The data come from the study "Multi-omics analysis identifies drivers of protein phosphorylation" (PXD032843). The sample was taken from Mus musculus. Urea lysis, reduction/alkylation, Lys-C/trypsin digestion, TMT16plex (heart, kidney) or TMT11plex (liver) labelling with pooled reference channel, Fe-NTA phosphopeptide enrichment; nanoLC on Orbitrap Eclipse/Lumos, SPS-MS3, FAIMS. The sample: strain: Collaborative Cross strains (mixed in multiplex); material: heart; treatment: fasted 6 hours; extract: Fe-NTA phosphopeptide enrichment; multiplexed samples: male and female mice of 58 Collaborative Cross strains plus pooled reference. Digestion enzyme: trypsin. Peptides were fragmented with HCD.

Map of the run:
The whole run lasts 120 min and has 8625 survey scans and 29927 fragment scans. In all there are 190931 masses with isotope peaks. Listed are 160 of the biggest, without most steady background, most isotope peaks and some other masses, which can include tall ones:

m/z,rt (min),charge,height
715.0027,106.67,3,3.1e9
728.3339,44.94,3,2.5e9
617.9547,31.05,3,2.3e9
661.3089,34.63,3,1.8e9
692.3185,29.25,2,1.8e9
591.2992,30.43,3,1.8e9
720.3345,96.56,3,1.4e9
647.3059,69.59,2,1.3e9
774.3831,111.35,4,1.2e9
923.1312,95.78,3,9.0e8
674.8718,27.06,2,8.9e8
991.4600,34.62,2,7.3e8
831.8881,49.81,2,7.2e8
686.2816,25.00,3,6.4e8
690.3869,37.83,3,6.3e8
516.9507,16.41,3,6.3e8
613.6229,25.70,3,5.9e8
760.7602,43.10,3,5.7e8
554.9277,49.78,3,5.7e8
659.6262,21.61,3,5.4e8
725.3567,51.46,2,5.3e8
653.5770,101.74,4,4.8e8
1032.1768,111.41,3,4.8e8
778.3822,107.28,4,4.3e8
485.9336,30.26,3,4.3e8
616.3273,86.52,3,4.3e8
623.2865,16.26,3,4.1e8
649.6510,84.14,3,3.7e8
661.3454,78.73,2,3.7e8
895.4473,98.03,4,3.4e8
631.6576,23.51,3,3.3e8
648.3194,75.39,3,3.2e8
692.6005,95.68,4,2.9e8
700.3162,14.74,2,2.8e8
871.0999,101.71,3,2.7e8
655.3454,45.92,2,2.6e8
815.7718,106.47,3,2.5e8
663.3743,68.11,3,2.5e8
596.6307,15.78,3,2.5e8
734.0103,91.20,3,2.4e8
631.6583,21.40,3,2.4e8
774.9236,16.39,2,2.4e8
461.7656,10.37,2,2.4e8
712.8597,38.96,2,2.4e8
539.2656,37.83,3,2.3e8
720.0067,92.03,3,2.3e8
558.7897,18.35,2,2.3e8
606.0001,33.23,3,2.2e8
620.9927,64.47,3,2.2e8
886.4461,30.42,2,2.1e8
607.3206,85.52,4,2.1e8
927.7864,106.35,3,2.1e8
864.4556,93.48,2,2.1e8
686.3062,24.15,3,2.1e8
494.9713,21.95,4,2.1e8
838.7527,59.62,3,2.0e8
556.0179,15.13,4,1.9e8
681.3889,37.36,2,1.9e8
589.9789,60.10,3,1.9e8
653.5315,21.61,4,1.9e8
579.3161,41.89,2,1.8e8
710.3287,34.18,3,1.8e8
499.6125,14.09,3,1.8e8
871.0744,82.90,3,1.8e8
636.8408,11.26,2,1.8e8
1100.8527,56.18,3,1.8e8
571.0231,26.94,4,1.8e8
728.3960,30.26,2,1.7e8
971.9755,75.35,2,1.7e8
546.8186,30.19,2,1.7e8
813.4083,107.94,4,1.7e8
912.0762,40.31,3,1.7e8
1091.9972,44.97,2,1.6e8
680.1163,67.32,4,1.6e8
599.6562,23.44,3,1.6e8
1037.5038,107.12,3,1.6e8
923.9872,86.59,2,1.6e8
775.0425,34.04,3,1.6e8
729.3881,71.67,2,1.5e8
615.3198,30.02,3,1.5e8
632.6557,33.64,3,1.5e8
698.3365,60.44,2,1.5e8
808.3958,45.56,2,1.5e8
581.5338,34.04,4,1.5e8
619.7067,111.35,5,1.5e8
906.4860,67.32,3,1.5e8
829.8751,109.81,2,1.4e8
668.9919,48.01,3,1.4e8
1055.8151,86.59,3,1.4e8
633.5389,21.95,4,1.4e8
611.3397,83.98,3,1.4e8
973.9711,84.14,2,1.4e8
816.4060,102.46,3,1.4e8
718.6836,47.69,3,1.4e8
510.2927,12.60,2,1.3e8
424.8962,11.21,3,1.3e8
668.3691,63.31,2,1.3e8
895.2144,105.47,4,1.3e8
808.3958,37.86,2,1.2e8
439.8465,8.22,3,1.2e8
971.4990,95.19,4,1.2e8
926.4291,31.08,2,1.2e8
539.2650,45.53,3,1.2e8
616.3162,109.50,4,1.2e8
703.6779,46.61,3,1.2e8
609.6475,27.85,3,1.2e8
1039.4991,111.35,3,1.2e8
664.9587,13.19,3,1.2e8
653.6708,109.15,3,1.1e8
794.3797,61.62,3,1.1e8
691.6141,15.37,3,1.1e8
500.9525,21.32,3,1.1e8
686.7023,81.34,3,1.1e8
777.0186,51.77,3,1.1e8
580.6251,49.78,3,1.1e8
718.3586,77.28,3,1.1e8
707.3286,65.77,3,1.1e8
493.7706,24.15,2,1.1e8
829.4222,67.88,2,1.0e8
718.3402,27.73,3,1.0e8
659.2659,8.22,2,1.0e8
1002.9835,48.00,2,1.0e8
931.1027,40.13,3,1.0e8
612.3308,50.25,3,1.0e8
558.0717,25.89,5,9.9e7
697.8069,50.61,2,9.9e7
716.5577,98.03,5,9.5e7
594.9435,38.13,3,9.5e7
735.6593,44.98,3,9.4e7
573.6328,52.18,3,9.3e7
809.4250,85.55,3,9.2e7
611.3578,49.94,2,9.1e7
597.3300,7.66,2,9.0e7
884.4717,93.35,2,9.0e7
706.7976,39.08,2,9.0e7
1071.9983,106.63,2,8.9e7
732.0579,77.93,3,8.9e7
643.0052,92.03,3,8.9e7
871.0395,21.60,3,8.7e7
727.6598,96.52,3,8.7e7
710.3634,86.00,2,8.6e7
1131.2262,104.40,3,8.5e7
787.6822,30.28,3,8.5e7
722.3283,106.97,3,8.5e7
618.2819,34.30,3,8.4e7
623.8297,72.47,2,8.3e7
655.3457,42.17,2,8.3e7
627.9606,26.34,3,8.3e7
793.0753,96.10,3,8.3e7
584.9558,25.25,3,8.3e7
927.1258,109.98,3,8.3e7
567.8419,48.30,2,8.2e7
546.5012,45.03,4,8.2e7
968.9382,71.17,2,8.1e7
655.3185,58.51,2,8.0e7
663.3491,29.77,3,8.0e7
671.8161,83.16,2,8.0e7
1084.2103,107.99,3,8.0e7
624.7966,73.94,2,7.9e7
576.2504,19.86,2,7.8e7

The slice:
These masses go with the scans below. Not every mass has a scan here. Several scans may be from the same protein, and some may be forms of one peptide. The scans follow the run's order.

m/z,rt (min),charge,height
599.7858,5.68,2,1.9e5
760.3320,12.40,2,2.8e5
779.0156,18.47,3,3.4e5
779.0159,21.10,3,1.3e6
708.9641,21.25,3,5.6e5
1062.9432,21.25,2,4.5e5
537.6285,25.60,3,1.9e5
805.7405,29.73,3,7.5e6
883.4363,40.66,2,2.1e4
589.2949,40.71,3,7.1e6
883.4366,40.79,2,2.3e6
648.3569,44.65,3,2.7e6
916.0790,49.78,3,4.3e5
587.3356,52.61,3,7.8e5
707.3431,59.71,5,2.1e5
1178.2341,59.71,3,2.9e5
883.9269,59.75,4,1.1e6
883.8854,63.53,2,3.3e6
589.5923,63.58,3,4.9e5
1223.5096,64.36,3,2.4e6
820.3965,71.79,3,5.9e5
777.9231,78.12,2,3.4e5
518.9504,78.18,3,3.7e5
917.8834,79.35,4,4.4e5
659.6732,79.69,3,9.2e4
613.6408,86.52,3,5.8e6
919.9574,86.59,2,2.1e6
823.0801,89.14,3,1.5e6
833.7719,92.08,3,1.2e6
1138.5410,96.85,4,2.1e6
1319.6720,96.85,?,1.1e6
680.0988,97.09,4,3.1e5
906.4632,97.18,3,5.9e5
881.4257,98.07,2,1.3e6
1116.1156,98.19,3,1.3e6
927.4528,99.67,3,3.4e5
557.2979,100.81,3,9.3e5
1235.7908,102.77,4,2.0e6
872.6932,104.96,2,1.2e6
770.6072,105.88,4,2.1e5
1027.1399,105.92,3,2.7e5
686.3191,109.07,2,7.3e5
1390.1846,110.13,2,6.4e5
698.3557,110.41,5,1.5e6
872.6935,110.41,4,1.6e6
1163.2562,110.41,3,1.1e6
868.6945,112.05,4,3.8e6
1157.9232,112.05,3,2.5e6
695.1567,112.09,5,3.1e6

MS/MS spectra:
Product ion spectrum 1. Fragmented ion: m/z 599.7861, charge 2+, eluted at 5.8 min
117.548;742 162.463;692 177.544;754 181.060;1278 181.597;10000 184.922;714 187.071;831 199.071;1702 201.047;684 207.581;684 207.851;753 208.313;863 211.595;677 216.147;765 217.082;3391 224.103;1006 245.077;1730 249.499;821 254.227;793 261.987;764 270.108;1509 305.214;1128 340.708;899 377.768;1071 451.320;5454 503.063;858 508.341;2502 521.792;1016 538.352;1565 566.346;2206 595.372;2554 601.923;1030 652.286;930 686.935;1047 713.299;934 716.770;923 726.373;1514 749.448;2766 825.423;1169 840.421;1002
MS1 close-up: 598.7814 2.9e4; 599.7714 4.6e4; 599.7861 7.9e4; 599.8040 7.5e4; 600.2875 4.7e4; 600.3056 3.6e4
Fragment matches:
726.373: y5
825.423: y6 +V
Peptide call: [Acetyl]-MAEVDWIHR (prob. 0.55); alternatively another sequence or form (prob. 0.45)
Source protein: Fascin-3 (Fscn3, Q9QXW4), if the peptide is right

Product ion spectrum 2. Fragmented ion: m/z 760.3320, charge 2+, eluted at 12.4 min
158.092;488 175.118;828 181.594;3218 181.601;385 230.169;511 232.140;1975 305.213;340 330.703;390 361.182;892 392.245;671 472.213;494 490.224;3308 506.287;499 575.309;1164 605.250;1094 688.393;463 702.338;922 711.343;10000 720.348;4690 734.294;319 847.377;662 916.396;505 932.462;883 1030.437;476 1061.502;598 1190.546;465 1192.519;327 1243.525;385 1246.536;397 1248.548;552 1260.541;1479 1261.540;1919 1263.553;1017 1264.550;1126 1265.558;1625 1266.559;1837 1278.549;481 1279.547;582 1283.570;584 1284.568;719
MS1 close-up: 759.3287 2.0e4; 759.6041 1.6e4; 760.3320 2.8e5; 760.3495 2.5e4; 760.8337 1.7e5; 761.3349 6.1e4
Fragment matches:
175.118: y1 +R
232.140: y2 +G
361.182: y3 +E
490.224: y4 +E
605.250: y5 +D
734.294: y6 +E
847.377: y7 +L
392.245: b1 +[TMTpro]-S
506.287: b2 +N
1030.437: b6
158.092: y1-NH3
472.213: y4-H2O
916.396: y8-H3PO4
575.309: b3-H3PO4
688.393: b4-H3PO4
932.462: b6-H3PO4
1061.502: b7-H3PO4
1190.546: b8-H3PO4
711.343: prec-H3PO4++
305.213: tag ion
Peptide call: [TMTpro]-SNS[Phospho]LEDEEGR (prob. 0.99)
Source protein: Trafficking protein particle complex 8 (Trappc8, A0A286YCX6)

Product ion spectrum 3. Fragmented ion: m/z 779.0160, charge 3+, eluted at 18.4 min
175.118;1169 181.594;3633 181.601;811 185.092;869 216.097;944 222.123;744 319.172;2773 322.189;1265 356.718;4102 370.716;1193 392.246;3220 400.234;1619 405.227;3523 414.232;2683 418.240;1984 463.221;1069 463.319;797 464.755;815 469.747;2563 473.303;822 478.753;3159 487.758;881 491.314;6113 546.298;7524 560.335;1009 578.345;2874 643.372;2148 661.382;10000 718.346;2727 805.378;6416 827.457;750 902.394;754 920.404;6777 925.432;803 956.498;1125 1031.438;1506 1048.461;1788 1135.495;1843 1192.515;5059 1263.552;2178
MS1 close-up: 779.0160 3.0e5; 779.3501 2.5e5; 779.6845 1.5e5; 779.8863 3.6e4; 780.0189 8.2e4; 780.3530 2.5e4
Fragment matches:
175.118: y1 +R
319.172: y3 +GS
418.240: y4 +V
546.298: y6 +GA
718.346: y8 +GD
805.378: y9 +S
920.404: y10 +D
1048.461: y11 +Q
1135.495: y12 +S
1192.515: y13 +G
1263.552: y14 +A
392.246: b1 +[TMTpro]-S
491.314: b2 +V
578.345: b3 +S
902.394: y10-H2O
1031.438: y11-NH3
473.303: b2-H2O
560.335: b3-H2O
661.382: b4-H3PO4
925.432: b6-H2O
463.319: a2
185.092: internal-PS
216.097: internal-SQ
Peptide call: [TMTpro]-SVST[Phospho]PSEAGSQDSGDGAVGSR (prob. 0.95)
Source protein: Cytoplasmic dynein 1 intermediate chain 2 (Dync1i2, O88487)

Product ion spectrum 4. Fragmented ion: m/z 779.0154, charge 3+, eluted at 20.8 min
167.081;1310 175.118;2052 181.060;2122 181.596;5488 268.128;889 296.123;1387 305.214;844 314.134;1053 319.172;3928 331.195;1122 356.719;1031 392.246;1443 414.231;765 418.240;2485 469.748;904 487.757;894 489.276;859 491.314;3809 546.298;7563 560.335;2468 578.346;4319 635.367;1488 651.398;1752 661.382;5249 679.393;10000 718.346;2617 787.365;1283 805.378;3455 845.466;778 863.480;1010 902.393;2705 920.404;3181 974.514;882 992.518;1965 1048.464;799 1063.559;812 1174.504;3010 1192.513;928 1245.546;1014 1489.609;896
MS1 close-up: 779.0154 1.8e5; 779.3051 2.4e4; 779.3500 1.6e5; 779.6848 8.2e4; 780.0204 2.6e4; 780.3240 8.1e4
Same precursor as scan 3, but 2 min later. A modification may sit on another residue here, which would move the fragments between the two sites. The peaks in common include scan 3's y1, y3, y4, y6, y8, y9, y10 and y11.
Fragment matches:
175.118: y1 +R
319.172: y3 +GS
418.240: y4 +V
489.276: y5 +A
546.298: y6 +G
718.346: y8 +GD
805.378: y9 +S
920.404: y10 +D
1048.464: y11 +Q
392.246: b1 +[TMTpro]-S
491.314: b2 +V
578.346: b3 +S
679.393: b4 +T
863.480: b6 +PS
992.518: b7 +E
1063.559: b8 +A
787.365: y9-H2O
902.393: y10-H2O
1174.504: y13-H3PO4
1245.546: y14-H3PO4
560.335: b3-H2O
661.382: b4-H2O
845.466: b6-H2O
974.514: b7-H2O
651.398: a4
296.123: internal-PSE-H2O
314.134: internal-PSE
305.214: tag ion
Peptide call: [TMTpro]-SVSTPSEAGS[Phospho]QDSGDGAVGSR (prob. 0.99)
Source protein: Cytoplasmic dynein 1 intermediate chain 2 (Dync1i2, O88487)

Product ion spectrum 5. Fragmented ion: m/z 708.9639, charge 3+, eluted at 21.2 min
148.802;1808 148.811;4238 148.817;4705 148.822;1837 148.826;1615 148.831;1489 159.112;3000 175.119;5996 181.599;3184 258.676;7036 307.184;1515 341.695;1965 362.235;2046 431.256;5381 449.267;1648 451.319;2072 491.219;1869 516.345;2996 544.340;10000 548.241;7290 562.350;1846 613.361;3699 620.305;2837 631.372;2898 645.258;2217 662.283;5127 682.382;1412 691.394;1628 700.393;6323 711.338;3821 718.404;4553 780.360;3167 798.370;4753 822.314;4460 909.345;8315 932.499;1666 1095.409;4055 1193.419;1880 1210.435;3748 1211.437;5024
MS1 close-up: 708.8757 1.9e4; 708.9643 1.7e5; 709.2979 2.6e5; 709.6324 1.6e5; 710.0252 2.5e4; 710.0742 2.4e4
Fragment matches:
175.119: y1 +R
491.219: y4 +SND
548.241: y5 +G
662.283: y6 +N
822.314: y7 +C[Carbamidomethyl]
909.345: y8 +S
1095.409: y10 +GE
1210.435: y11 +D
362.235: b1 +[TMTpro]-G
645.258: y6-NH3
1193.419: y11-NH3
431.256: b2-H3PO4
544.340: b3-H3PO4
631.372: b4-H3PO4
711.338: b4-H2O
718.404: b5-H3PO4
798.370: b5-H2O
932.499: b7-H3PO4
1211.437: y11 M+1
Peptide call: [TMTpro]-GS[Phospho]ISSVDGESC[Carbamidomethyl]NGSNDR (prob. 0.50); alternatively [TMTpro]-GSIS[Phospho]SVDGESC[Carbamidomethyl]NGSNDR (prob. 0.45)
Source protein: TBC1 domain family member 23 (Tbc1d23, Q8K0F1)

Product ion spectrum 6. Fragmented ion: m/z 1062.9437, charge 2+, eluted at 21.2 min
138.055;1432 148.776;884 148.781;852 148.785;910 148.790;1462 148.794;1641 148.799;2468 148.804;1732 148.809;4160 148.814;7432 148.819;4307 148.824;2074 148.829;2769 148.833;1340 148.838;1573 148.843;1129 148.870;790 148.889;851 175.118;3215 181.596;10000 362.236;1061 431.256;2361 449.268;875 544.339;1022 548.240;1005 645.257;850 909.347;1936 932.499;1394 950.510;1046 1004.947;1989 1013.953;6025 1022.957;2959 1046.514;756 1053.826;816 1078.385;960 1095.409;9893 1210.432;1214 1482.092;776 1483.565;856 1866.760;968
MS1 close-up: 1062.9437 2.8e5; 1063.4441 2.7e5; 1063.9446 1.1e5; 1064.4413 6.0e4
Fragment matches:
175.118: y1 +R
548.240: y5
909.347: y8 +SC[Carbamidomethyl]N
1095.409: y10 +GE
1210.432: y11 +D
1483.565: y14 +SSV
362.236: b1 +[TMTpro]-G
645.257: y6-NH3
1078.385: y10-NH3
431.256: b2-H3PO4
544.339: b3-H3PO4
932.499: b7-H3PO4
1013.953: prec-H3PO4++
Peptide call: [TMTpro]-GS[Phospho]ISSVDGESC[Carbamidomethyl]NGSNDR (prob. 0.85); alternatively [TMTpro]-GSIS[Phospho]SVDGESC[Carbamidomethyl]NGSNDR (prob. 0.10)
Source protein: TBC1 domain family member 23 (Tbc1d23, Q8K0F1)

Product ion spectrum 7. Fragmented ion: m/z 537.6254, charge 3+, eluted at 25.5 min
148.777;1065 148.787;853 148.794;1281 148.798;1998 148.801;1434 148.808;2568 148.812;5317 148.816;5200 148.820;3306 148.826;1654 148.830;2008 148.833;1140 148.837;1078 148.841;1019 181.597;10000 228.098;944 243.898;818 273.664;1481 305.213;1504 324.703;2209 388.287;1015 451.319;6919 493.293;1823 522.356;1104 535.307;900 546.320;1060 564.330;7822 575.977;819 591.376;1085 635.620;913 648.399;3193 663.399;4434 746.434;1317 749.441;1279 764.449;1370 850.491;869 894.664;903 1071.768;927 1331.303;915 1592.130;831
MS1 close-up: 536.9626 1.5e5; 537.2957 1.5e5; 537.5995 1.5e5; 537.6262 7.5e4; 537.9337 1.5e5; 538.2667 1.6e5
Fragment matches:
451.319: y1 +K[TMTpro]
522.356: y2 +A
493.293: b2 +[TMTpro]-ST
564.330: b3 +A
663.399: b4 +V
764.449: b5 +T
591.376: y3-H3PO4
648.399: y4-H3PO4
324.703: y4-H3PO4++
749.441: y5-H3PO4
850.491: y6-H3PO4
546.320: b3-H2O
746.434: b5-H2O
305.213: tag ion
Peptide call: [TMTpro]-STAVTTGS[Phospho]AK[TMTpro] (prob. 0.99)
Source protein: RNA-binding protein Raly (Raly, Q64012)

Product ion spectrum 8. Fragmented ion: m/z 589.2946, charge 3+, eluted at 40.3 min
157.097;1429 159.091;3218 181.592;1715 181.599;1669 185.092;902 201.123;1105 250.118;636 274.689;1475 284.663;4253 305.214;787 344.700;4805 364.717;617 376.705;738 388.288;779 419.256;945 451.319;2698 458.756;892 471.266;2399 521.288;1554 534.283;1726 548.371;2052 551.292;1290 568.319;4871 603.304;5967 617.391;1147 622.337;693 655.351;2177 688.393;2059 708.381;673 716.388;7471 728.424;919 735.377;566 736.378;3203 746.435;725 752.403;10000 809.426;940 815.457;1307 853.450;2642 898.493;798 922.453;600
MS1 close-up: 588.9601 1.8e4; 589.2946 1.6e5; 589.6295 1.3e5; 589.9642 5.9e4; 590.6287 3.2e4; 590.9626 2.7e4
Fragment matches:
471.266: y4
568.319: y5 +P
284.663: y5++
655.351: y6 +S
752.403: y7 +P
376.705: y7++
853.450: y8 +T
419.256: b1 +[TMTpro]-N
534.283: b2 +D
551.292: y5-NH3
735.377: y7-NH3
603.304: b3-H3PO4
716.388: b4-H3PO4
815.457: b5-H3PO4
157.097: internal-PS-CO
185.092: internal-PS
201.123: internal-VT
305.214: tag ion
Peptide call: [TMTpro]-NDS[Phospho]IVTPSPPQAR (prob. 0.99)
Source protein: Mitochondrial fission factor (Mff, Q6PCP5)

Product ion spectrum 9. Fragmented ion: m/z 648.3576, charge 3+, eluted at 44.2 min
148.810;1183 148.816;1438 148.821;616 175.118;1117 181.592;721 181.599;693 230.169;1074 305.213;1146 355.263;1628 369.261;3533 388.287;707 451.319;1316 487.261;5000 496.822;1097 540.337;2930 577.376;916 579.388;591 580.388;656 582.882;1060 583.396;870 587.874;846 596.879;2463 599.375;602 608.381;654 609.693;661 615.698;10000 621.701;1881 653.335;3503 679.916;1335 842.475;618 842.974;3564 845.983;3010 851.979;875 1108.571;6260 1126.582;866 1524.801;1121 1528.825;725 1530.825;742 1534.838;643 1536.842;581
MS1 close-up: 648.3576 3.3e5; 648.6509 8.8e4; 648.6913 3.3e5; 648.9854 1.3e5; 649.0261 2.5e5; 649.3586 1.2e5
Fragment matches:
175.118: y1 +R
487.261: y5
369.261: b1++ +[TMTpro]-K[TMTpro]
496.822: b4++ +PSA
540.337: b5++ +S
596.879: b6++ +L
653.335: y7-H3PO4
1108.571: y12-H3PO4
587.874: b6-H2O++
679.916: b8-H3PO4++
615.698: prec-H3PO4+++
305.213: tag ion
Peptide call: [TMTpro]-K[TMTpro]PSASLPS[Phospho]PSGAR (prob. 0.99)
Source protein: Eml1 protein (Eml1, B9EKL9)

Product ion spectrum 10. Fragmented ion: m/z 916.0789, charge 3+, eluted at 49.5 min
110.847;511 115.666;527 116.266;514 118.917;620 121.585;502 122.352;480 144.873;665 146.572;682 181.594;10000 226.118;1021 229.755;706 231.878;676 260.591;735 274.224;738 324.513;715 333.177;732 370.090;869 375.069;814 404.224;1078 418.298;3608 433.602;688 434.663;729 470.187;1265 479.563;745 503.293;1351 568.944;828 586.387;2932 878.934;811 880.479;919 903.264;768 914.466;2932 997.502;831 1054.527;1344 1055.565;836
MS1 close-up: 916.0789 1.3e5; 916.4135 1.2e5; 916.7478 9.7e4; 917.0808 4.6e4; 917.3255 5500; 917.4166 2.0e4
Fragment matches:
404.224: y3 +QTR
503.293: y4 +V
914.466: y8
418.298: b1 +[TMTpro]-L
586.387: b3 +PA
1055.565: b7
997.502: y9-H3PO4
1054.527: y10-H3PO4
470.187: internal-PQED
Peptide call: [TMTpro]-LPAPQEDTAS[Phospho]EAGT[Phospho]PQGEVQTR (prob. 0.55); alternatively [TMTpro]-LPAPQEDT[Phospho]ASEAGT[Phospho]PQGEVQTR (prob. 0.35)
Source protein: RNA-binding protein Raly (Raly, Q64012)

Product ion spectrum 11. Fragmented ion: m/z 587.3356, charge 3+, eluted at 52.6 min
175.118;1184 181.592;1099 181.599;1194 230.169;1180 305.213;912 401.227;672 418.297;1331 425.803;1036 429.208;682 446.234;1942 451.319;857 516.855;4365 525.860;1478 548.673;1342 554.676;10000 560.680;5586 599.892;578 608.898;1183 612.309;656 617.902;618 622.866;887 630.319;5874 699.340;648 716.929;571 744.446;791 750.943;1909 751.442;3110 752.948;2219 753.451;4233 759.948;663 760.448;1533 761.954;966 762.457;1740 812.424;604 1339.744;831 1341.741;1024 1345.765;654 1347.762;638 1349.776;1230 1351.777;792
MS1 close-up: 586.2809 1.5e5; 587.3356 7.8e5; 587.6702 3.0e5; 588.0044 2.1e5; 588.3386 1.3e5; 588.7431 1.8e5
Fragment matches:
175.118: y1 +R
446.234: y4 +PSS
630.319: y6 +PS
418.297: b1 +[TMTpro]-L
425.803: b2++ +K[TMTpro]
429.208: y4-NH3
612.309: y6-H2O
699.340: y7-H3PO4
812.424: y8-H3PO4
622.866: y9-H3PO4++
516.855: b4-H3PO4++
608.898: b6-H3PO4++
554.676: prec-H3PO4+++
305.213: tag ion
Peptide call: [TMTpro]-LK[TMTpro]LS[Phospho]PSPSSR (prob. 0.99)
Source protein: Lamin-B1 (Lmnb1, P14733) (or a close relative)

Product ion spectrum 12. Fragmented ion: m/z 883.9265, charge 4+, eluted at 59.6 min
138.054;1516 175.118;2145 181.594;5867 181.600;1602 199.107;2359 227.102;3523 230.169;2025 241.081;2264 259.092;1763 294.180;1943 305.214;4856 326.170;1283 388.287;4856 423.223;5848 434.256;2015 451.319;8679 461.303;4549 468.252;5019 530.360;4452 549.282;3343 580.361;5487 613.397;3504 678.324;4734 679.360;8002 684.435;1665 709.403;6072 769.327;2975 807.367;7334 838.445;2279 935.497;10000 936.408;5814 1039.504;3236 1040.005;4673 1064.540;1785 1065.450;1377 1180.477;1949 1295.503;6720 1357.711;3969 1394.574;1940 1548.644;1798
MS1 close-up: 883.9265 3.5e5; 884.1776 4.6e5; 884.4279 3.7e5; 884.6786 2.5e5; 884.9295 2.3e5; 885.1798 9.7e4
Fragment matches:
451.319: y1 +K[TMTpro]
580.361: y2 +E
709.403: y3 +E
838.445: y4 +E
935.497: y5 +P
468.252: y5++
1064.540: y6 +E
1357.711: y9 +PPV
679.360: y9++
434.256: b1 +[TMTpro]-E
549.282: b2 +D
678.324: b3 +E
807.367: b4 +E
936.408: b5 +E
1065.450: b6 +E
1180.477: b7 +D
1295.503: b8 +D
1394.574: b9 +V
1548.644: b11-H3PO4
1039.504: b13-H3PO4++
199.107: internal-EP-CO
227.102: internal-EP
241.081: internal-EE-H2O
259.092: internal-EE
294.180: internal-PPV
326.170: internal-PVE
423.223: internal-PPVE
530.360: internal-PK[TMTpro]
305.214: tag ion
1040.005: b13-H3PO4++ M+1
Peptide call: [TMTpro]-EDEEEEDDVAT[Phospho]PK[TMTpro]PPVEPEEEK[TMTpro] (prob. 0.99)
Source protein: Cytoplasmic dynein 1 intermediate chain 2 (Dync1i2, O88487)

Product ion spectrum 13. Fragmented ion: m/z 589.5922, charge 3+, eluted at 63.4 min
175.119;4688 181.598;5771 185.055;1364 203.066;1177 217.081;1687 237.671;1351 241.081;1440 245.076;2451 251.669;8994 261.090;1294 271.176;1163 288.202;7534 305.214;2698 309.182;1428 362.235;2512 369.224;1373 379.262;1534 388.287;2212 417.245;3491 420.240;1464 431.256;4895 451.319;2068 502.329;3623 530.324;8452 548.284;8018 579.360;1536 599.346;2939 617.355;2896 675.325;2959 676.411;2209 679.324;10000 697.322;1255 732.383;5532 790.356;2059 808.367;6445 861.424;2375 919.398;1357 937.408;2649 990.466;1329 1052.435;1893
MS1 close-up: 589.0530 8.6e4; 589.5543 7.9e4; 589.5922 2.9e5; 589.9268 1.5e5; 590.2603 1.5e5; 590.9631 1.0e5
Fragment matches:
175.119: y1 +R
288.202: y2 +L
417.245: y3 +E
548.284: y4 +M
679.324: y5 +M
808.367: y6 +E
937.408: y7 +E
1052.435: y8 +D
362.235: b1 +[TMTpro]-G
271.176: y2-NH3
790.356: y6-H2O
919.398: y7-H2O
431.256: b2-H3PO4
530.324: b3-H3PO4
617.355: b4-H3PO4
697.322: b4-H2O
732.383: b5-H3PO4
861.424: b6-H3PO4
990.466: b7-H3PO4
185.055: internal-SD-H2O
203.066: internal-SD
217.081: internal-DE-CO
245.076: internal-DE
261.090: internal-EM
305.214: tag ion
Peptide call: [TMTpro]-GS[Phospho]VSDEEMMELR (prob. 0.99)
Source protein: Plastin-2 (Lcp1, Q61233)

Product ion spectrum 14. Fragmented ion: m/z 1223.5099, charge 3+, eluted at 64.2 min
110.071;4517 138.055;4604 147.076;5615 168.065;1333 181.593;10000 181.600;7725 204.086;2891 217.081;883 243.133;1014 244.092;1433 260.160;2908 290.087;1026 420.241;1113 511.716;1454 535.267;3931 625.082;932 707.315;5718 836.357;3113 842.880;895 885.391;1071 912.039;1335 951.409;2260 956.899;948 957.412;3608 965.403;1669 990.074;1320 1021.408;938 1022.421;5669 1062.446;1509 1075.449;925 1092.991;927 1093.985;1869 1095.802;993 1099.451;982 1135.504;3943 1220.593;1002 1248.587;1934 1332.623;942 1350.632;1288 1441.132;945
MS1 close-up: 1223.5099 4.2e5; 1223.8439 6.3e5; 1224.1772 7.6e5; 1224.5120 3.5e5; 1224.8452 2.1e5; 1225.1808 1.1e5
Fragment matches:
147.076: y1 +Q
260.160: y2 +L
420.241: b1 +[TMTpro]-D
535.267: b2 +D
707.315: b4 +GD
836.357: b5 +E
965.403: b6 +E
1022.421: b7 +G
1135.504: b8 +L
1248.587: b9 +L
243.133: y2-NH3
842.880: b13-H3PO4++
1092.991: b17-H3PO4++
1220.593: a9
217.081: internal-DT
244.092: internal-QD
110.071: imm H
Peptide call: [TMTpro]-DDGDEEGLLTHS[Phospho]EEELEHSQDTDAEDGALQ (prob. 0.55); alternatively [TMTpro]-DDGDEEGLLT[Phospho]HSEEELEHSQDTDAEDGALQ (prob. 0.30); alternatively another sequence or form (prob. 0.15)
Source protein: RNA-binding protein Raly (Raly, Q64012), if the peptide is right

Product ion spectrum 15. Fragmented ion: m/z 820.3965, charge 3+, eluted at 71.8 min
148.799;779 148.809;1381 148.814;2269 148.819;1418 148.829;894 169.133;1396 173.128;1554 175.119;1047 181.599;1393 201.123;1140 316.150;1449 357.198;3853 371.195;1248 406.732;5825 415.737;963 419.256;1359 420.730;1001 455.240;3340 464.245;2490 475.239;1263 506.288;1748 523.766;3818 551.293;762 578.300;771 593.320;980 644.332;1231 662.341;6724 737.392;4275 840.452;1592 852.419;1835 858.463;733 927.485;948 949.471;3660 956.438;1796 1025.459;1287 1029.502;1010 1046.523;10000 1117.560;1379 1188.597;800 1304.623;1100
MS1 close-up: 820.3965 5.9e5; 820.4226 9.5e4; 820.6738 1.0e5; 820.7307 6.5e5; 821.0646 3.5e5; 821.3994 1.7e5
Fragment matches:
175.119: y1 +R
551.293: y4 +NVY
737.392: y6 +SV
852.419: y7 +D
949.471: y8 +P
475.239: y8++
1046.523: y9 +P
523.766: y9++
1117.560: y10 +A
1188.597: y11 +A
419.256: b1 +[TMTpro]-N
506.288: b2 +S
593.320: b3 +S
956.438: b6 +S[Phospho]PV
1029.502: y9-NH3
662.341: b4-H3PO4
858.463: b6-H3PO4
1025.459: b7-H2O
173.128: internal-SL-CO
201.123: internal-SL
316.150: internal-SLD
Peptide call: [TMTpro]-NSSS[Phospho]PVSLDAAPPDSVNVYR (prob. 0.98)
Source protein: Ubiquitin carboxyl-terminal hydrolase 54 (Usp54, Q8BL06)

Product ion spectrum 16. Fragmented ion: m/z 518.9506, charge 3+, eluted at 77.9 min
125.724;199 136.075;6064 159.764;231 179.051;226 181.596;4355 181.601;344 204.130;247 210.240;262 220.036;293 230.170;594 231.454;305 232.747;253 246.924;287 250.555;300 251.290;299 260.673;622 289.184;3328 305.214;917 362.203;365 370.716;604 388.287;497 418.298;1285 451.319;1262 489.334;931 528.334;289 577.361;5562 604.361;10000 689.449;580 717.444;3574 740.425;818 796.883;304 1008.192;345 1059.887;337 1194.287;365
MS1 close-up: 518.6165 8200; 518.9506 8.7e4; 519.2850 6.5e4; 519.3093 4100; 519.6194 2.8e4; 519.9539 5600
Fragment matches:
451.319: y1 +K[TMTpro]
418.298: b1 +[TMTpro]-L
489.334: b2 +A
604.361: b3 +D
717.444: b4 +L
260.673: y2-H3PO4++
577.361: y3-H3PO4
289.184: y3-H3PO4++
740.425: y4-H3PO4
370.716: y4-H3PO4++
689.449: a4
136.075: imm Y
305.214: tag ion
Peptide call: [TMTpro]-LADLYGS[Phospho]K[TMTpro] (prob. 0.95)
Source protein: Cadherin-11 (Cdh11, P55288)

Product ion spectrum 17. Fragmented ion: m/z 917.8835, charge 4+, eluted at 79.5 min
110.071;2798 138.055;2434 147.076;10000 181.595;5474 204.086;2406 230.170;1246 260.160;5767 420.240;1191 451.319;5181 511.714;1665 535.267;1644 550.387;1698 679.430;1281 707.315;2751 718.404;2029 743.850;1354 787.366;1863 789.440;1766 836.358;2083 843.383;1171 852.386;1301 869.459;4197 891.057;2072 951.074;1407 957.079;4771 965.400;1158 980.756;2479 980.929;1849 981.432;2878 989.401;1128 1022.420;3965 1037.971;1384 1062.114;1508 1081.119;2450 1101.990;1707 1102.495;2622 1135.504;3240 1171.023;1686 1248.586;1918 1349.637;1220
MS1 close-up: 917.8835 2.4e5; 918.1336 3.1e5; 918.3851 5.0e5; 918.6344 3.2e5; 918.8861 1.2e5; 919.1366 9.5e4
Fragment matches:
147.076: y1 +Q
260.160: y2 +L
420.240: b1 +[TMTpro]-D
535.267: b2 +D
707.315: b4 +GD
836.358: b5 +E
965.400: b6 +E
1022.420: b7 +G
1135.504: b8 +L
1248.586: b9 +L
1349.637: b10 +T
743.850: b11++ +H
787.366: b12++ +S
980.929: b15++ +EEE
1101.990: b17++ +LE
989.401: b23+++
110.071: imm H
981.432: b15++ M+1
1102.495: b17++ M+1
Peptide call: [TMTpro]-DDGDEEGLLTHSEEELEHS[Phospho]QDTDAEDGALQ (prob. 0.60); alternatively [TMTpro]-DDGDEEGLLTHSEEELEHSQDT[Phospho]DAEDGALQ (prob. 0.40)
Source protein: RNA-binding protein Raly (Raly, Q64012)

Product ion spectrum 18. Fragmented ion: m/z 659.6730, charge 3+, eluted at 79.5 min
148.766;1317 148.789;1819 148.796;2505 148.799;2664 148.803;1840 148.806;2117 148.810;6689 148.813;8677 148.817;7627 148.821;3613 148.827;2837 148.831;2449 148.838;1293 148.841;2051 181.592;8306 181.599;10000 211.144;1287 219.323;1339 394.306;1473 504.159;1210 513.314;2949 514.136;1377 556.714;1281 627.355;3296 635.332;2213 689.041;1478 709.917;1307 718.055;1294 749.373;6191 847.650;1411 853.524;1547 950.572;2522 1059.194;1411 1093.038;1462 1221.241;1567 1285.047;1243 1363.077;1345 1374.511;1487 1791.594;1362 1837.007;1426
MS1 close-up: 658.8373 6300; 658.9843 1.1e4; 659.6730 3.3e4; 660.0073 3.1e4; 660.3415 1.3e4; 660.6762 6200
Fragment matches:
513.314: y5
627.355: y6 +N
853.524: y8 +LI
950.572: y9 +P
635.332: b4
749.373: b5 +N
Peptide call: [TMTpro]-EGSGNPT[Phospho]PLINPLAGR (prob. 0.90)
Source protein: CCR4-NOT transcription complex subunit 2 (Cnot2, Q8C5L3)

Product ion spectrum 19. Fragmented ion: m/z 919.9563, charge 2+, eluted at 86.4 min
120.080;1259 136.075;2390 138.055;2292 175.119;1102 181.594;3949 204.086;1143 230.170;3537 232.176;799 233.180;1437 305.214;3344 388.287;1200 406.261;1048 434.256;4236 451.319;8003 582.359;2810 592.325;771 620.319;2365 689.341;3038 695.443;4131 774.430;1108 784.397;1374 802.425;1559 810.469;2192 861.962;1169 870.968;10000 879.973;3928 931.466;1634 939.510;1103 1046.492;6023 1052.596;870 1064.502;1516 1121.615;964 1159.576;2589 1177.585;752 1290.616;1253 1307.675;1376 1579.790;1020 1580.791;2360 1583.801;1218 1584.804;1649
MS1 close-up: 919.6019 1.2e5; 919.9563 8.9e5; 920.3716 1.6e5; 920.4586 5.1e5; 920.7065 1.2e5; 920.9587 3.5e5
Fragment matches:
451.319: y1 +K[TMTpro]
582.359: y2 +M
695.443: y3 +L
810.469: y4 +D
939.510: y5 +E
1052.596: y6 +L
434.256: b1 +[TMTpro]-E
620.319: b3 +GE
1121.615: y7-H3PO4
1307.675: y9-H3PO4
689.341: b4-H3PO4
802.425: b5-H3PO4
931.466: b6-H3PO4
1046.492: b7-H3PO4
1159.576: b8-H3PO4
1290.616: b9-H3PO4
406.261: a1
592.325: a3
870.968: prec-H3PO4++
305.214: tag ion
Peptide call: [TMTpro]-EGES[Phospho]LEDLMK[TMTpro] (prob. 0.99)
Source protein: Plastin-2 (Lcp1, Q61233)

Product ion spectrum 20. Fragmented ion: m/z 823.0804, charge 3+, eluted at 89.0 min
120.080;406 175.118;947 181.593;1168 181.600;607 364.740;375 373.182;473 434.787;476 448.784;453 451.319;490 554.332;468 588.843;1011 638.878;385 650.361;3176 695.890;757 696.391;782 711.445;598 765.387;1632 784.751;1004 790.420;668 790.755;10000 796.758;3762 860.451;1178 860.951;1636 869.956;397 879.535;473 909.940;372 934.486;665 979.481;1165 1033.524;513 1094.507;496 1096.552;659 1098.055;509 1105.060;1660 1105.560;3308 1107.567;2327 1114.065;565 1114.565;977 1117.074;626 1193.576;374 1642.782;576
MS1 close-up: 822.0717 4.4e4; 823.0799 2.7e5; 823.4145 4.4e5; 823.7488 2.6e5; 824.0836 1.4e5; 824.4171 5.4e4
Fragment matches:
175.118: y1 +R
650.361: y5
765.387: y6 +D
979.481: y8 +VD
1094.507: y9 +D
1193.576: y10 +V
364.740: b4++
448.784: b6++ +PA
554.332: b8++ +PN
373.182: y3-NH3
711.445: b4-NH3
879.535: b6-NH3
588.843: b9-H3PO4++
695.890: b11-H3PO4++
860.451: b14-H3PO4++
790.420: prec-H3PO4+++
120.080: imm F
696.391: b11-H3PO4++ M+1
860.951: b14-H3PO4++ M+1
Peptide call: [TMTpro]-PGLRPAPNS[Phospho]VDVDDFINTR (prob. 0.99)
Source protein: Cadherin-11 (Cdh11, P55288)

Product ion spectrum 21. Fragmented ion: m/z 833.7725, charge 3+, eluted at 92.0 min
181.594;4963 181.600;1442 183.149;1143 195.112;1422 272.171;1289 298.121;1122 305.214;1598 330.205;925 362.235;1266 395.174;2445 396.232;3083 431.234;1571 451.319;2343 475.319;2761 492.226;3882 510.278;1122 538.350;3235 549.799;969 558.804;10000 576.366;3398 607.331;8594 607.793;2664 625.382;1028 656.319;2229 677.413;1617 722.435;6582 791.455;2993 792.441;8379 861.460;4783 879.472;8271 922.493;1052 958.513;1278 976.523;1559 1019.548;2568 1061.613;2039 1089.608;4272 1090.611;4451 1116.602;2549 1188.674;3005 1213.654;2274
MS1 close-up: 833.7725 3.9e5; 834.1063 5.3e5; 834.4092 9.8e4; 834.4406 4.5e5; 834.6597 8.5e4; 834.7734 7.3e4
Fragment matches:
451.319: y1 +K[TMTpro]
538.350: y2 +S
625.382: y3 +S
722.435: y4 +P
607.793: y8++
656.319: y9++ +P
362.235: b1 +[TMTpro]-G
475.319: b2 +L
576.366: b3 +T
677.413: b4 +T
792.441: b5 +D
879.472: b6 +S
976.523: b7 +P
1089.608: b8 +I
1188.674: b9 +V
791.455: y5-H3PO4
396.232: y5-H3PO4++
922.493: y6-H3PO4
1019.548: y7-H3PO4
510.278: y7-H3PO4++
1116.602: y8-H3PO4
558.804: y8-H3PO4++
1213.654: y9-H3PO4
607.331: y9-H3PO4++
861.460: b6-H2O
958.513: b7-H2O
1061.613: a8
195.112: internal-PP
305.214: tag ion
1090.611: b8 M+1
Peptide call: [TMTpro]-GLTTDSPIVPPPMS[Phospho]PSSK[TMTpro] (prob. 0.99)
Source protein: Cytoplasmic dynein 1 intermediate chain 2 (Dync1i2, O88487)

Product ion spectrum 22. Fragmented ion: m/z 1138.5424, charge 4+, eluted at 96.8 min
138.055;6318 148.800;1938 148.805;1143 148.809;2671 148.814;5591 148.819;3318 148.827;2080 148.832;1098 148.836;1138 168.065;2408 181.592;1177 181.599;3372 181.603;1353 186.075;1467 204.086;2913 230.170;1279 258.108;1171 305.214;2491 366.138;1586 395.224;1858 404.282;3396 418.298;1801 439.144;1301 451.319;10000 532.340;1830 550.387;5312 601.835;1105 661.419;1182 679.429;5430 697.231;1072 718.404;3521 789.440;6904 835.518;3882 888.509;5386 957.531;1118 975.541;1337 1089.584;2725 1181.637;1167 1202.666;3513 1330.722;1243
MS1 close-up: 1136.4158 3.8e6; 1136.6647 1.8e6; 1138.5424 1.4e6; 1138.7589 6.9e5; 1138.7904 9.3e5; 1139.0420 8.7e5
Fragment matches: no ion series assigned
Peptide call: no reliable match

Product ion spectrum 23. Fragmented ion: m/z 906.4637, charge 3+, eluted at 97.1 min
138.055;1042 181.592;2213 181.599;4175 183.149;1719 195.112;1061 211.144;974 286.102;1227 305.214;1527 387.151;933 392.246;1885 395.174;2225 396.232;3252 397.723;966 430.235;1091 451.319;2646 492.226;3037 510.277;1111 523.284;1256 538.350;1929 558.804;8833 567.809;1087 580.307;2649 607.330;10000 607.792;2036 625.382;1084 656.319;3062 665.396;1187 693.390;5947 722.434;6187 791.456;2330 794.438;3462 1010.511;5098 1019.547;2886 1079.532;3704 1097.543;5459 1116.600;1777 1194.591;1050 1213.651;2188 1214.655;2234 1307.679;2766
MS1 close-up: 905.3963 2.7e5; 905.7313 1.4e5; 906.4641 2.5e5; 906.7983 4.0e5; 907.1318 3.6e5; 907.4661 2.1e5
Compared with scan 21, this peptide measures about 218.07 Da heavier. Recurring here: scan 21's y1, y2, y3, y4, y8++ and y9++. Shifted by that mass: that scan's b1 to 580.307 (b3 here), b2 to 693.390 (b4 here), b3 to 794.438 (b5 here), b5 to 1010.511 (b7 here), b6 to 1097.543 (b8 here).
Fragment matches:
451.319: y1 +K[TMTpro]
538.350: y2 +S
625.382: y3 +S
722.434: y4 +P
607.792: y8++
656.319: y9++ +P
392.246: b1 +[TMTpro]-S
523.284: b2 +M
580.307: b3 +G
693.390: b4 +L
794.438: b5 +T
1010.511: b7 +TD
1097.543: b8 +S
1194.591: b9 +P
1307.679: b10 +I
791.456: y5-H3PO4
396.232: y5-H3PO4++
1019.547: y7-H3PO4
510.277: y7-H3PO4++
1116.600: y8-H3PO4
558.804: y8-H3PO4++
1213.651: y9-H3PO4
607.330: y9-H3PO4++
1079.532: b8-H2O
665.396: a4
183.149: internal-PI-CO
195.112: internal-PP
211.144: internal-PI
305.214: tag ion
1214.655: y9-H3PO4 M+1
Peptide call: [TMTpro]-SMGLTTDSPIVPPPMS[Phospho]PSSK[TMTpro] (prob. 0.99)
Source protein: Cytoplasmic dynein 1 intermediate chain 2 (Dync1i2, O88487)

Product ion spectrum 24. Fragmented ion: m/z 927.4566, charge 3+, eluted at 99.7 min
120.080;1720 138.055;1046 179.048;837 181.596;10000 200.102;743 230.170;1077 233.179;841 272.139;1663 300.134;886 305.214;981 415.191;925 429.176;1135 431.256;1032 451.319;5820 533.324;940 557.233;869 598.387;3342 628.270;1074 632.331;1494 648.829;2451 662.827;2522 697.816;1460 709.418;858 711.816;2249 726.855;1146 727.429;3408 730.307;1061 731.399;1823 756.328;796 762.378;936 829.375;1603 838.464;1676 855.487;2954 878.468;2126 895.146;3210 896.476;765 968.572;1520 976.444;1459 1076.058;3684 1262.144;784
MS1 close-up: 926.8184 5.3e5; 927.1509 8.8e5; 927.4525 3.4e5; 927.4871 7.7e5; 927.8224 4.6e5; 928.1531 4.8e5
Fragment matches:
451.319: y1 +K[TMTpro]
598.387: y2 +F
727.429: y3 +E
855.487: y4 +Q
968.572: y5 +I
709.418: y3-H2O
838.464: y4-NH3
120.080: imm F
305.214: tag ion
Peptide call: [TMTpro]-ATS[Phospho]NVFAMFDQSQIQEFK[TMTpro] isolated at M+1 (prob. 0.50); alternatively [TMTpro]-AT[Phospho]SNVFAMFDQSQIQEFK[TMTpro] isolated at M+1 (prob. 0.20); alternatively [TMTpro]-ATSNVFAMFDQS[Phospho]QIQEFK[TMTpro] isolated at M+1 (prob. 0.20); alternatively another sequence or form (prob. 0.10)
Source protein: Myosin regulatory light chain 12B (Myl12b, Q3THE2) (or a close relative)

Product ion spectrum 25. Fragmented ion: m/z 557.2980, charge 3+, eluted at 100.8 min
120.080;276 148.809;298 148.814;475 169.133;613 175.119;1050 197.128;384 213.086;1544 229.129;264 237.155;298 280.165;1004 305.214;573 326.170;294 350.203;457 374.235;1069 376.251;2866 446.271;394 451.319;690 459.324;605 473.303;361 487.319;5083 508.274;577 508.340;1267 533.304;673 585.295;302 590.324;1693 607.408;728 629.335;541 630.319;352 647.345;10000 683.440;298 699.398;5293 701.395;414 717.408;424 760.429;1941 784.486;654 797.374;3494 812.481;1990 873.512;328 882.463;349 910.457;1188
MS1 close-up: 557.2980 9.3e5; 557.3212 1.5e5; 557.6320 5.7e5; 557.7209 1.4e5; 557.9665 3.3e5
Fragment matches: no ion series assigned
Peptide call: no confident match

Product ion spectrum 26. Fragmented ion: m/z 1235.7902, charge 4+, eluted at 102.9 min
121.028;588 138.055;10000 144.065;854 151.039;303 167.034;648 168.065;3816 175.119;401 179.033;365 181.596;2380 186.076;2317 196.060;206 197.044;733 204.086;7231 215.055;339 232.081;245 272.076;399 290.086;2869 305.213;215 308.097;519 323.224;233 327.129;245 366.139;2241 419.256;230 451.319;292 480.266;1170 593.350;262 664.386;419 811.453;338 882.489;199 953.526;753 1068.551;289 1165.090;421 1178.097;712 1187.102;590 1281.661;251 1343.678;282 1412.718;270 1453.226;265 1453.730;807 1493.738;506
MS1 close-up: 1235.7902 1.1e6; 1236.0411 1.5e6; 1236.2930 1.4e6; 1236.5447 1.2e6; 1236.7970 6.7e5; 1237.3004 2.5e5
Fragment matches: no ion series assigned
Peptide call: not identified

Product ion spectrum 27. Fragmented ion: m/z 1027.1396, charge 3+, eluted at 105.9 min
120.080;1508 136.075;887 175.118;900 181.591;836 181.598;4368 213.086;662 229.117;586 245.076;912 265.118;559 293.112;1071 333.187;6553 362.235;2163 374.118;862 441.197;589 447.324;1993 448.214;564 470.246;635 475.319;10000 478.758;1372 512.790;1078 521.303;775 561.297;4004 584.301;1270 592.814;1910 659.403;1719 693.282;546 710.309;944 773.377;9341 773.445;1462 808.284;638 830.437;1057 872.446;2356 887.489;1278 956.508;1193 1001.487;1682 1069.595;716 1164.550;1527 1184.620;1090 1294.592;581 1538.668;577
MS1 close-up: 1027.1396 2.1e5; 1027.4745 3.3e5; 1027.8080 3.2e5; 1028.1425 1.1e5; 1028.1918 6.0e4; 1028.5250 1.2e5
Fragment matches:
175.118: y1 +R
333.187: y3 +GT
448.214: y4 +D
561.297: y5 +L
773.377: y7 +PD
872.446: y8 +V
1001.487: y9 +E
1164.550: y10 +Y
362.235: b1 +[TMTpro]-G
475.319: b2 +L
659.403: b4 +PS
773.445: b5 +N
887.489: b6 +N
956.508: b7-H3PO4
1069.595: b8-H3PO4
1184.620: b9-H3PO4
447.324: a2
213.086: internal-PD
229.117: internal-LD
245.076: internal-DE
265.118: internal-EY-CO
293.112: internal-EY
374.118: internal-DEE
441.197: internal-EVPD
120.080: imm F
136.075: imm Y
Peptide call: [TMTpro]-GLPSNNS[Phospho]LDFLDEEYEVPDLDGTR (prob. 0.99)
Source protein: cGMP-dependent 3',5'-cyclic phosphodiesterase (Pde2a, Q922S4)

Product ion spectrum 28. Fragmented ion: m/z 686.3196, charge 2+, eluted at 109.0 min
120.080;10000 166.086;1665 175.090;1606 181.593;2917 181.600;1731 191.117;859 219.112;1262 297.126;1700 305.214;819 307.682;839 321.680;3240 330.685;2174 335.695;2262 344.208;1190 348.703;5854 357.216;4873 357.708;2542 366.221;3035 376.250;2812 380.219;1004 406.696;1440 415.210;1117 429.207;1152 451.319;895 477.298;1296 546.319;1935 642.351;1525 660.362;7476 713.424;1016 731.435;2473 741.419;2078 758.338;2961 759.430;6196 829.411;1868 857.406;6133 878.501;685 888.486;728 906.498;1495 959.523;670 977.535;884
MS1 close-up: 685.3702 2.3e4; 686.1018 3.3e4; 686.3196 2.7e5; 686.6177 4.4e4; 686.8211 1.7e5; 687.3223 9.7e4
Fragment matches:
166.086: y1 +F
297.126: y2 +M
376.250: b1 +[TMTpro]-A
477.298: b2 +T
758.338: b4 +S[Phospho]N
857.406: b5 +V
546.319: b3-H3PO4
660.362: b4-H3PO4
759.430: b5-H3PO4
906.498: b6-H3PO4
977.535: b7-H3PO4
829.411: a5
191.117: internal-FA-CO
219.112: internal-FA
120.080: imm F
305.214: tag ion
Peptide call: [TMTpro]-ATS[Phospho]NVFAMF (prob. 0.98)
Source protein: Myosin regulatory light chain 12B (Myl12b, Q3THE2) (or a close relative)

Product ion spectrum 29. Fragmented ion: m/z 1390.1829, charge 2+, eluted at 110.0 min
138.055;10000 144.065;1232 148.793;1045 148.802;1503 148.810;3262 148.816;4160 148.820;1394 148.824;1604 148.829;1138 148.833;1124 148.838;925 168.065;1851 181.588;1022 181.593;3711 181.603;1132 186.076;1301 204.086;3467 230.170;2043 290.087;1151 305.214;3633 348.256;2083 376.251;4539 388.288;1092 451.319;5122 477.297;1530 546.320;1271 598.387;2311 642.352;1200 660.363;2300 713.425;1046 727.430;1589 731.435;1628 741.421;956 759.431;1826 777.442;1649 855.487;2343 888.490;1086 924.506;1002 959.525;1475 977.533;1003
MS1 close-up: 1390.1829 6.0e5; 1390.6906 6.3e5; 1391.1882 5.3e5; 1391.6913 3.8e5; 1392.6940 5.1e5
Fragment matches:
451.319: y1 +K[TMTpro]
598.387: y2 +F
727.430: y3 +E
855.487: y4 +Q
376.251: b1 +[TMTpro]-A
477.297: b2 +T
546.320: b3-H3PO4
660.363: b4-H3PO4
759.431: b5-H3PO4
977.533: b7-H3PO4
348.256: a1
305.214: tag ion
Peptide call: [TMTpro]-ATS[Phospho]NVFAMFDQSQIQEFK[TMTpro] (prob. 0.75); alternatively [TMTpro]-ATSNVFAMFDQS[Phospho]QIQEFK[TMTpro] (prob. 0.25)
Source protein: Myosin regulatory light chain 12B (Myl12b, Q3THE2) (or a close relative)

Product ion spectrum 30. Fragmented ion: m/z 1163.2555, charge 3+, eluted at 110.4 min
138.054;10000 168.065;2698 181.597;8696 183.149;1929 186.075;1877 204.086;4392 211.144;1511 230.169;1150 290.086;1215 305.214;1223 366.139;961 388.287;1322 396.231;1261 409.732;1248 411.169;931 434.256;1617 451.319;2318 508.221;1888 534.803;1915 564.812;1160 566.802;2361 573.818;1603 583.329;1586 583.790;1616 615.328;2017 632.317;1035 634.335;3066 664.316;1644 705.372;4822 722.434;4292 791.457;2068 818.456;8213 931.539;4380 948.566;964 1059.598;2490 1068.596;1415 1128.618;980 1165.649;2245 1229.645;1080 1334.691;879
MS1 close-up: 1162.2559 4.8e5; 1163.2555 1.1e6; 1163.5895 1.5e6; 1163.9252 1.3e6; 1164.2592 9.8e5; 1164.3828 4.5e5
Fragment matches:
451.319: y1 +K[TMTpro]
722.434: y4 +PSS
664.316: y9++
434.256: b1 +[TMTpro]-E
634.335: b3 +AE
705.372: b4 +A
818.456: b5 +L
931.539: b6 +L
1059.598: b7 +Q
1334.691: b10 +SMG
791.457: y5-H3PO4
396.231: y5-H3PO4++
566.802: y8-H3PO4++
1229.645: y9-H3PO4
615.328: y9-H3PO4++
632.317: y9-CH4SO++
1128.618: b8-H2O
183.149: internal-PI-CO
211.144: internal-PI
305.214: tag ion
Peptide call: [TMTpro]-EAEALLQSMGLTTDSPIVPPPM[Oxidation]S[Phospho]PSSK[TMTpro] (prob. 0.90)
Source protein: Cytoplasmic dynein 1 intermediate chain 2 (Dync1i2, O88487)

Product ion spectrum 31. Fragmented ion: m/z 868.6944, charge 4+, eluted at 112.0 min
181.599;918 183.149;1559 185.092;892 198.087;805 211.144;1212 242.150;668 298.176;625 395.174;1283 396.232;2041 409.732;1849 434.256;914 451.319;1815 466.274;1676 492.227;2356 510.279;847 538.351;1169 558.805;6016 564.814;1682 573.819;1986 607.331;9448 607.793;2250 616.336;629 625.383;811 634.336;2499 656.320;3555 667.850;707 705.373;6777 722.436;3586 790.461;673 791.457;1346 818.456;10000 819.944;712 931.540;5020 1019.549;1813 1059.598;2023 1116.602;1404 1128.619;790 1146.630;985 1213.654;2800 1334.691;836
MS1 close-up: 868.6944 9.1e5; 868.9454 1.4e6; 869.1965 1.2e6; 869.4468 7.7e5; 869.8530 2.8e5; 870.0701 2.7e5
Compared with scan 30, the neutral mass is about 16.00 Da lighter. Shared peaks include scan 30's b3, b4, b5, b6, b7, b10, y1 and y4. Moved by the same mass, divided by the ion's charge: that scan's y9++ to 656.320.
Fragment matches:
451.319: y1 +K[TMTpro]
538.351: y2 +S
625.383: y3 +S
722.436: y4 +P
607.793: y8++
656.320: y9++ +P
434.256: b1 +[TMTpro]-E
634.336: b3 +AE
705.373: b4 +A
818.456: b5 +L
931.540: b6 +L
1059.598: b7 +Q
1146.630: b8 +S
1334.691: b10 +MG
791.457: y5-H3PO4
396.232: y5-H3PO4++
1019.549: y7-H3PO4
510.279: y7-H3PO4++
1116.602: y8-H3PO4
558.805: y8-H3PO4++
1213.654: y9-H3PO4
607.331: y9-H3PO4++
1128.619: b8-H2O
790.461: a5
183.149: internal-PI-CO
185.092: internal-SP
211.144: internal-PI
242.150: internal-LQ
298.176: internal-SPI
Peptide call: [TMTpro]-EAEALLQSMGLTTDSPIVPPPMS[Phospho]PSSK[TMTpro] (prob. 0.99)
Source protein: Cytoplasmic dynein 1 intermediate chain 2 (Dync1i2, O88487)

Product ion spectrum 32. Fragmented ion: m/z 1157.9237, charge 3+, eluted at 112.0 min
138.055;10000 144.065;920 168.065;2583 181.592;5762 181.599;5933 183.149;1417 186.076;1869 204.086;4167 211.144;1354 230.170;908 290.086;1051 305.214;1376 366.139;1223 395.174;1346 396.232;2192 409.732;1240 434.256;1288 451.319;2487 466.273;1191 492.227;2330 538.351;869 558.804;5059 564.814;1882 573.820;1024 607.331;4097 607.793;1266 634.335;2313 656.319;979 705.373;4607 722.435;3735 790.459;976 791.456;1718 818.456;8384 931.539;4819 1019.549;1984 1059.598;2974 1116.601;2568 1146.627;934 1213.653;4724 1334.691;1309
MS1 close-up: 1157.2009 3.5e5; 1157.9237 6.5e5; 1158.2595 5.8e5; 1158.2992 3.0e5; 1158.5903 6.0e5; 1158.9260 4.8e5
Same neutral mass as scan 31, in a different charge state and at about the same time. The peaks in common include that scan's b7, b8, b10, y1, y2, y4, y8++ and y9++.
Fragment matches:
451.319: y1 +K[TMTpro]
538.351: y2 +S
722.435: y4 +PS
607.793: y8++
656.319: y9++ +P
434.256: b1 +[TMTpro]-E
634.335: b3 +AE
705.373: b4 +A
818.456: b5 +L
931.539: b6 +L
1059.598: b7 +Q
1146.627: b8 +S
1334.691: b10 +MG
791.456: y5-H3PO4
396.232: y5-H3PO4++
1019.549: y7-H3PO4
1116.601: y8-H3PO4
558.804: y8-H3PO4++
1213.653: y9-H3PO4
607.331: y9-H3PO4++
790.459: a5
183.149: internal-PI-CO
211.144: internal-PI
305.214: tag ion
Peptide call: [TMTpro]-EAEALLQSMGLTTDSPIVPPPMS[Phospho]PSSK[TMTpro] (prob. 0.99)
Source protein: Cytoplasmic dynein 1 intermediate chain 2 (Dync1i2, O88487)

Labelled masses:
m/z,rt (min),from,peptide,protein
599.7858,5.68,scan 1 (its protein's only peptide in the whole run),[Acetyl]-MAEVDWIHR (uncertain),"Fscn3, if the peptide is right (rests on one peptide)"
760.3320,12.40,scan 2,[TMTpro]-SNS[Phospho]LEDEEGR,Trappc8
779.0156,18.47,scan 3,[TMTpro]-SVST[Phospho]PSEAGSQDSGDGAVGSR,Dync1i2
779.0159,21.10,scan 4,[TMTpro]-SVSTPSEAGS[Phospho]QDSGDGAVGSR,Dync1i2
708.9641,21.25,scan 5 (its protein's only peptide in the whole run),[TMTpro]-GS[Phospho]ISSVDGESC[Carbamidomethyl]NGSNDR (site uncertain),Tbc1d23 (rests on one peptide)
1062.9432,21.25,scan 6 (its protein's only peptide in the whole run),[TMTpro]-GS[Phospho]ISSVDGESC[Carbamidomethyl]NGSNDR (site uncertain),Tbc1d23 (rests on one peptide)
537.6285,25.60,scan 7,[TMTpro]-STAVTTGS[Phospho]AK[TMTpro],Raly
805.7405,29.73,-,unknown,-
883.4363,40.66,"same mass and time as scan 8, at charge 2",[TMTpro]-NDS[Phospho]IVTPSPPQAR,Mff
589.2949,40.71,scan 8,[TMTpro]-NDS[Phospho]IVTPSPPQAR,Mff
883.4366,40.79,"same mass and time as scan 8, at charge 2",[TMTpro]-NDS[Phospho]IVTPSPPQAR,Mff
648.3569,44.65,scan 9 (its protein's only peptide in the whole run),[TMTpro]-K[TMTpro]PSASLPS[Phospho]PSGAR,Eml1 (rests on one peptide)
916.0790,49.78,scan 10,[TMTpro]-LPAPQEDTAS[Phospho]EAGT[Phospho]PQGEVQTR (site uncertain),Raly
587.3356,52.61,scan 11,[TMTpro]-LK[TMTpro]LS[Phospho]PSPSSR,Lmnb1 (or a close relative)
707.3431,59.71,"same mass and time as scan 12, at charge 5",[TMTpro]-EDEEEEDDVAT[Phospho]PK[TMTpro]PPVEPEEEK[TMTpro],Dync1i2
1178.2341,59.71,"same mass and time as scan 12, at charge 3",[TMTpro]-EDEEEEDDVAT[Phospho]PK[TMTpro]PPVEPEEEK[TMTpro],Dync1i2
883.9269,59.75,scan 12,[TMTpro]-EDEEEEDDVAT[Phospho]PK[TMTpro]PPVEPEEEK[TMTpro],Dync1i2
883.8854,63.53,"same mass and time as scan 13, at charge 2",[TMTpro]-GS[Phospho]VSDEEMMELR,Lcp1
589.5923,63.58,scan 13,[TMTpro]-GS[Phospho]VSDEEMMELR,Lcp1
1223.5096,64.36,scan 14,[TMTpro]-DDGDEEGLLTHS[Phospho]EEELEHSQDTDAEDGALQ (uncertain),"Raly, if the peptide is right"
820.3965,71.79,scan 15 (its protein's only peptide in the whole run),[TMTpro]-NSSS[Phospho]PVSLDAAPPDSVNVYR,Usp54 (rests on one peptide)
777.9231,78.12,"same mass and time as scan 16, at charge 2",[TMTpro]-LADLYGS[Phospho]K[TMTpro],Cdh11
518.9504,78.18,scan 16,[TMTpro]-LADLYGS[Phospho]K[TMTpro],Cdh11
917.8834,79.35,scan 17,[TMTpro]-DDGDEEGLLTHSEEELEHS[Phospho]QDTDAEDGALQ (site uncertain),Raly
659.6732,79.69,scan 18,[TMTpro]-EGSGNPT[Phospho]PLINPLAGR,Cnot2
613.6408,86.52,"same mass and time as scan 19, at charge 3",[TMTpro]-EGES[Phospho]LEDLMK[TMTpro],Lcp1
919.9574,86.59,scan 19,[TMTpro]-EGES[Phospho]LEDLMK[TMTpro],Lcp1
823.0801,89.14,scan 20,[TMTpro]-PGLRPAPNS[Phospho]VDVDDFINTR,Cdh11
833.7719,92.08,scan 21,[TMTpro]-GLTTDSPIVPPPMS[Phospho]PSSK[TMTpro],Dync1i2
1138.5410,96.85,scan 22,unknown,-
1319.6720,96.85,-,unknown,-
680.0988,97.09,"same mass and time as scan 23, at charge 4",[TMTpro]-SMGLTTDSPIVPPPMS[Phospho]PSSK[TMTpro],Dync1i2
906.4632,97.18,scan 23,[TMTpro]-SMGLTTDSPIVPPPMS[Phospho]PSSK[TMTpro],Dync1i2
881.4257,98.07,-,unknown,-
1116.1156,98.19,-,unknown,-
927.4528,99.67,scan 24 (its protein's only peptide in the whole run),[TMTpro]-ATS[Phospho]NVFAMFDQSQIQEFK[TMTpro] isolated at M+1 (site uncertain),Myl12b (or a close relative) (rests on one peptide)
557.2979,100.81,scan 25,unknown,-
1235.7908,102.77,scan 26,unknown,-
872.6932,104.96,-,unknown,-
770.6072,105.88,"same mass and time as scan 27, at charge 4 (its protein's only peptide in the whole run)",[TMTpro]-GLPSNNS[Phospho]LDFLDEEYEVPDLDGTR,Pde2a (rests on one peptide)
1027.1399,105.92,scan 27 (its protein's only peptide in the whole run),[TMTpro]-GLPSNNS[Phospho]LDFLDEEYEVPDLDGTR,Pde2a (rests on one peptide)
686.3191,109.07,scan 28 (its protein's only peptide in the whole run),[TMTpro]-ATS[Phospho]NVFAMF,Myl12b (or a close relative) (rests on one peptide)
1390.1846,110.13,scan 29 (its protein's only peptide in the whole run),[TMTpro]-ATS[Phospho]NVFAMFDQSQIQEFK[TMTpro] (site uncertain),Myl12b (or a close relative) (rests on one peptide)
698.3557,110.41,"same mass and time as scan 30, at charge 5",[TMTpro]-EAEALLQSMGLTTDSPIVPPPM[Oxidation]S[Phospho]PSSK[TMTpro],Dync1i2
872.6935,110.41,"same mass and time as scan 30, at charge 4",[TMTpro]-EAEALLQSMGLTTDSPIVPPPM[Oxidation]S[Phospho]PSSK[TMTpro],Dync1i2
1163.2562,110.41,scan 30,[TMTpro]-EAEALLQSMGLTTDSPIVPPPM[Oxidation]S[Phospho]PSSK[TMTpro],Dync1i2
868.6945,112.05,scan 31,[TMTpro]-EAEALLQSMGLTTDSPIVPPPMS[Phospho]PSSK[TMTpro],Dync1i2
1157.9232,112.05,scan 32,[TMTpro]-EAEALLQSMGLTTDSPIVPPPMS[Phospho]PSSK[TMTpro],Dync1i2
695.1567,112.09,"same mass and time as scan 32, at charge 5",[TMTpro]-EAEALLQSMGLTTDSPIVPPPMS[Phospho]PSSK[TMTpro],Dync1i2

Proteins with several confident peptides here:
- Scans 3, 4, 12, 21, 23, 30, 31 and 32: 5 peptides of Cytoplasmic dynein 1 intermediate chain 2 (Dync1i2, O88487). These scans cover residues 59-106 and 144-165 of its 612 residues.
- Scans 7, 10 and 17: 3 peptides of RNA-binding protein Raly (Raly, Q64012). These scans cover residues 170-179 and 261-312 of its 312 residues. Scan 14 may belong here too.
- Scans 13 and 19: 2 peptides of Plastin-2 (Lcp1, Q61233). These scans cover residues 4-15 and 254-263 of its 627 residues.
- Scans 16 and 20: 2 peptides of Cadherin-11 (Cdh11, P55288). These scans cover residues 706-724 and 782-789 of its 796 residues.
- Scans 24, 28 and 29: 2 peptides of Myosin regulatory light chain 12B (Myl12b, Q3THE2). These scans cover residues 18-35 of its 172 residues. Each could also come from a close relative.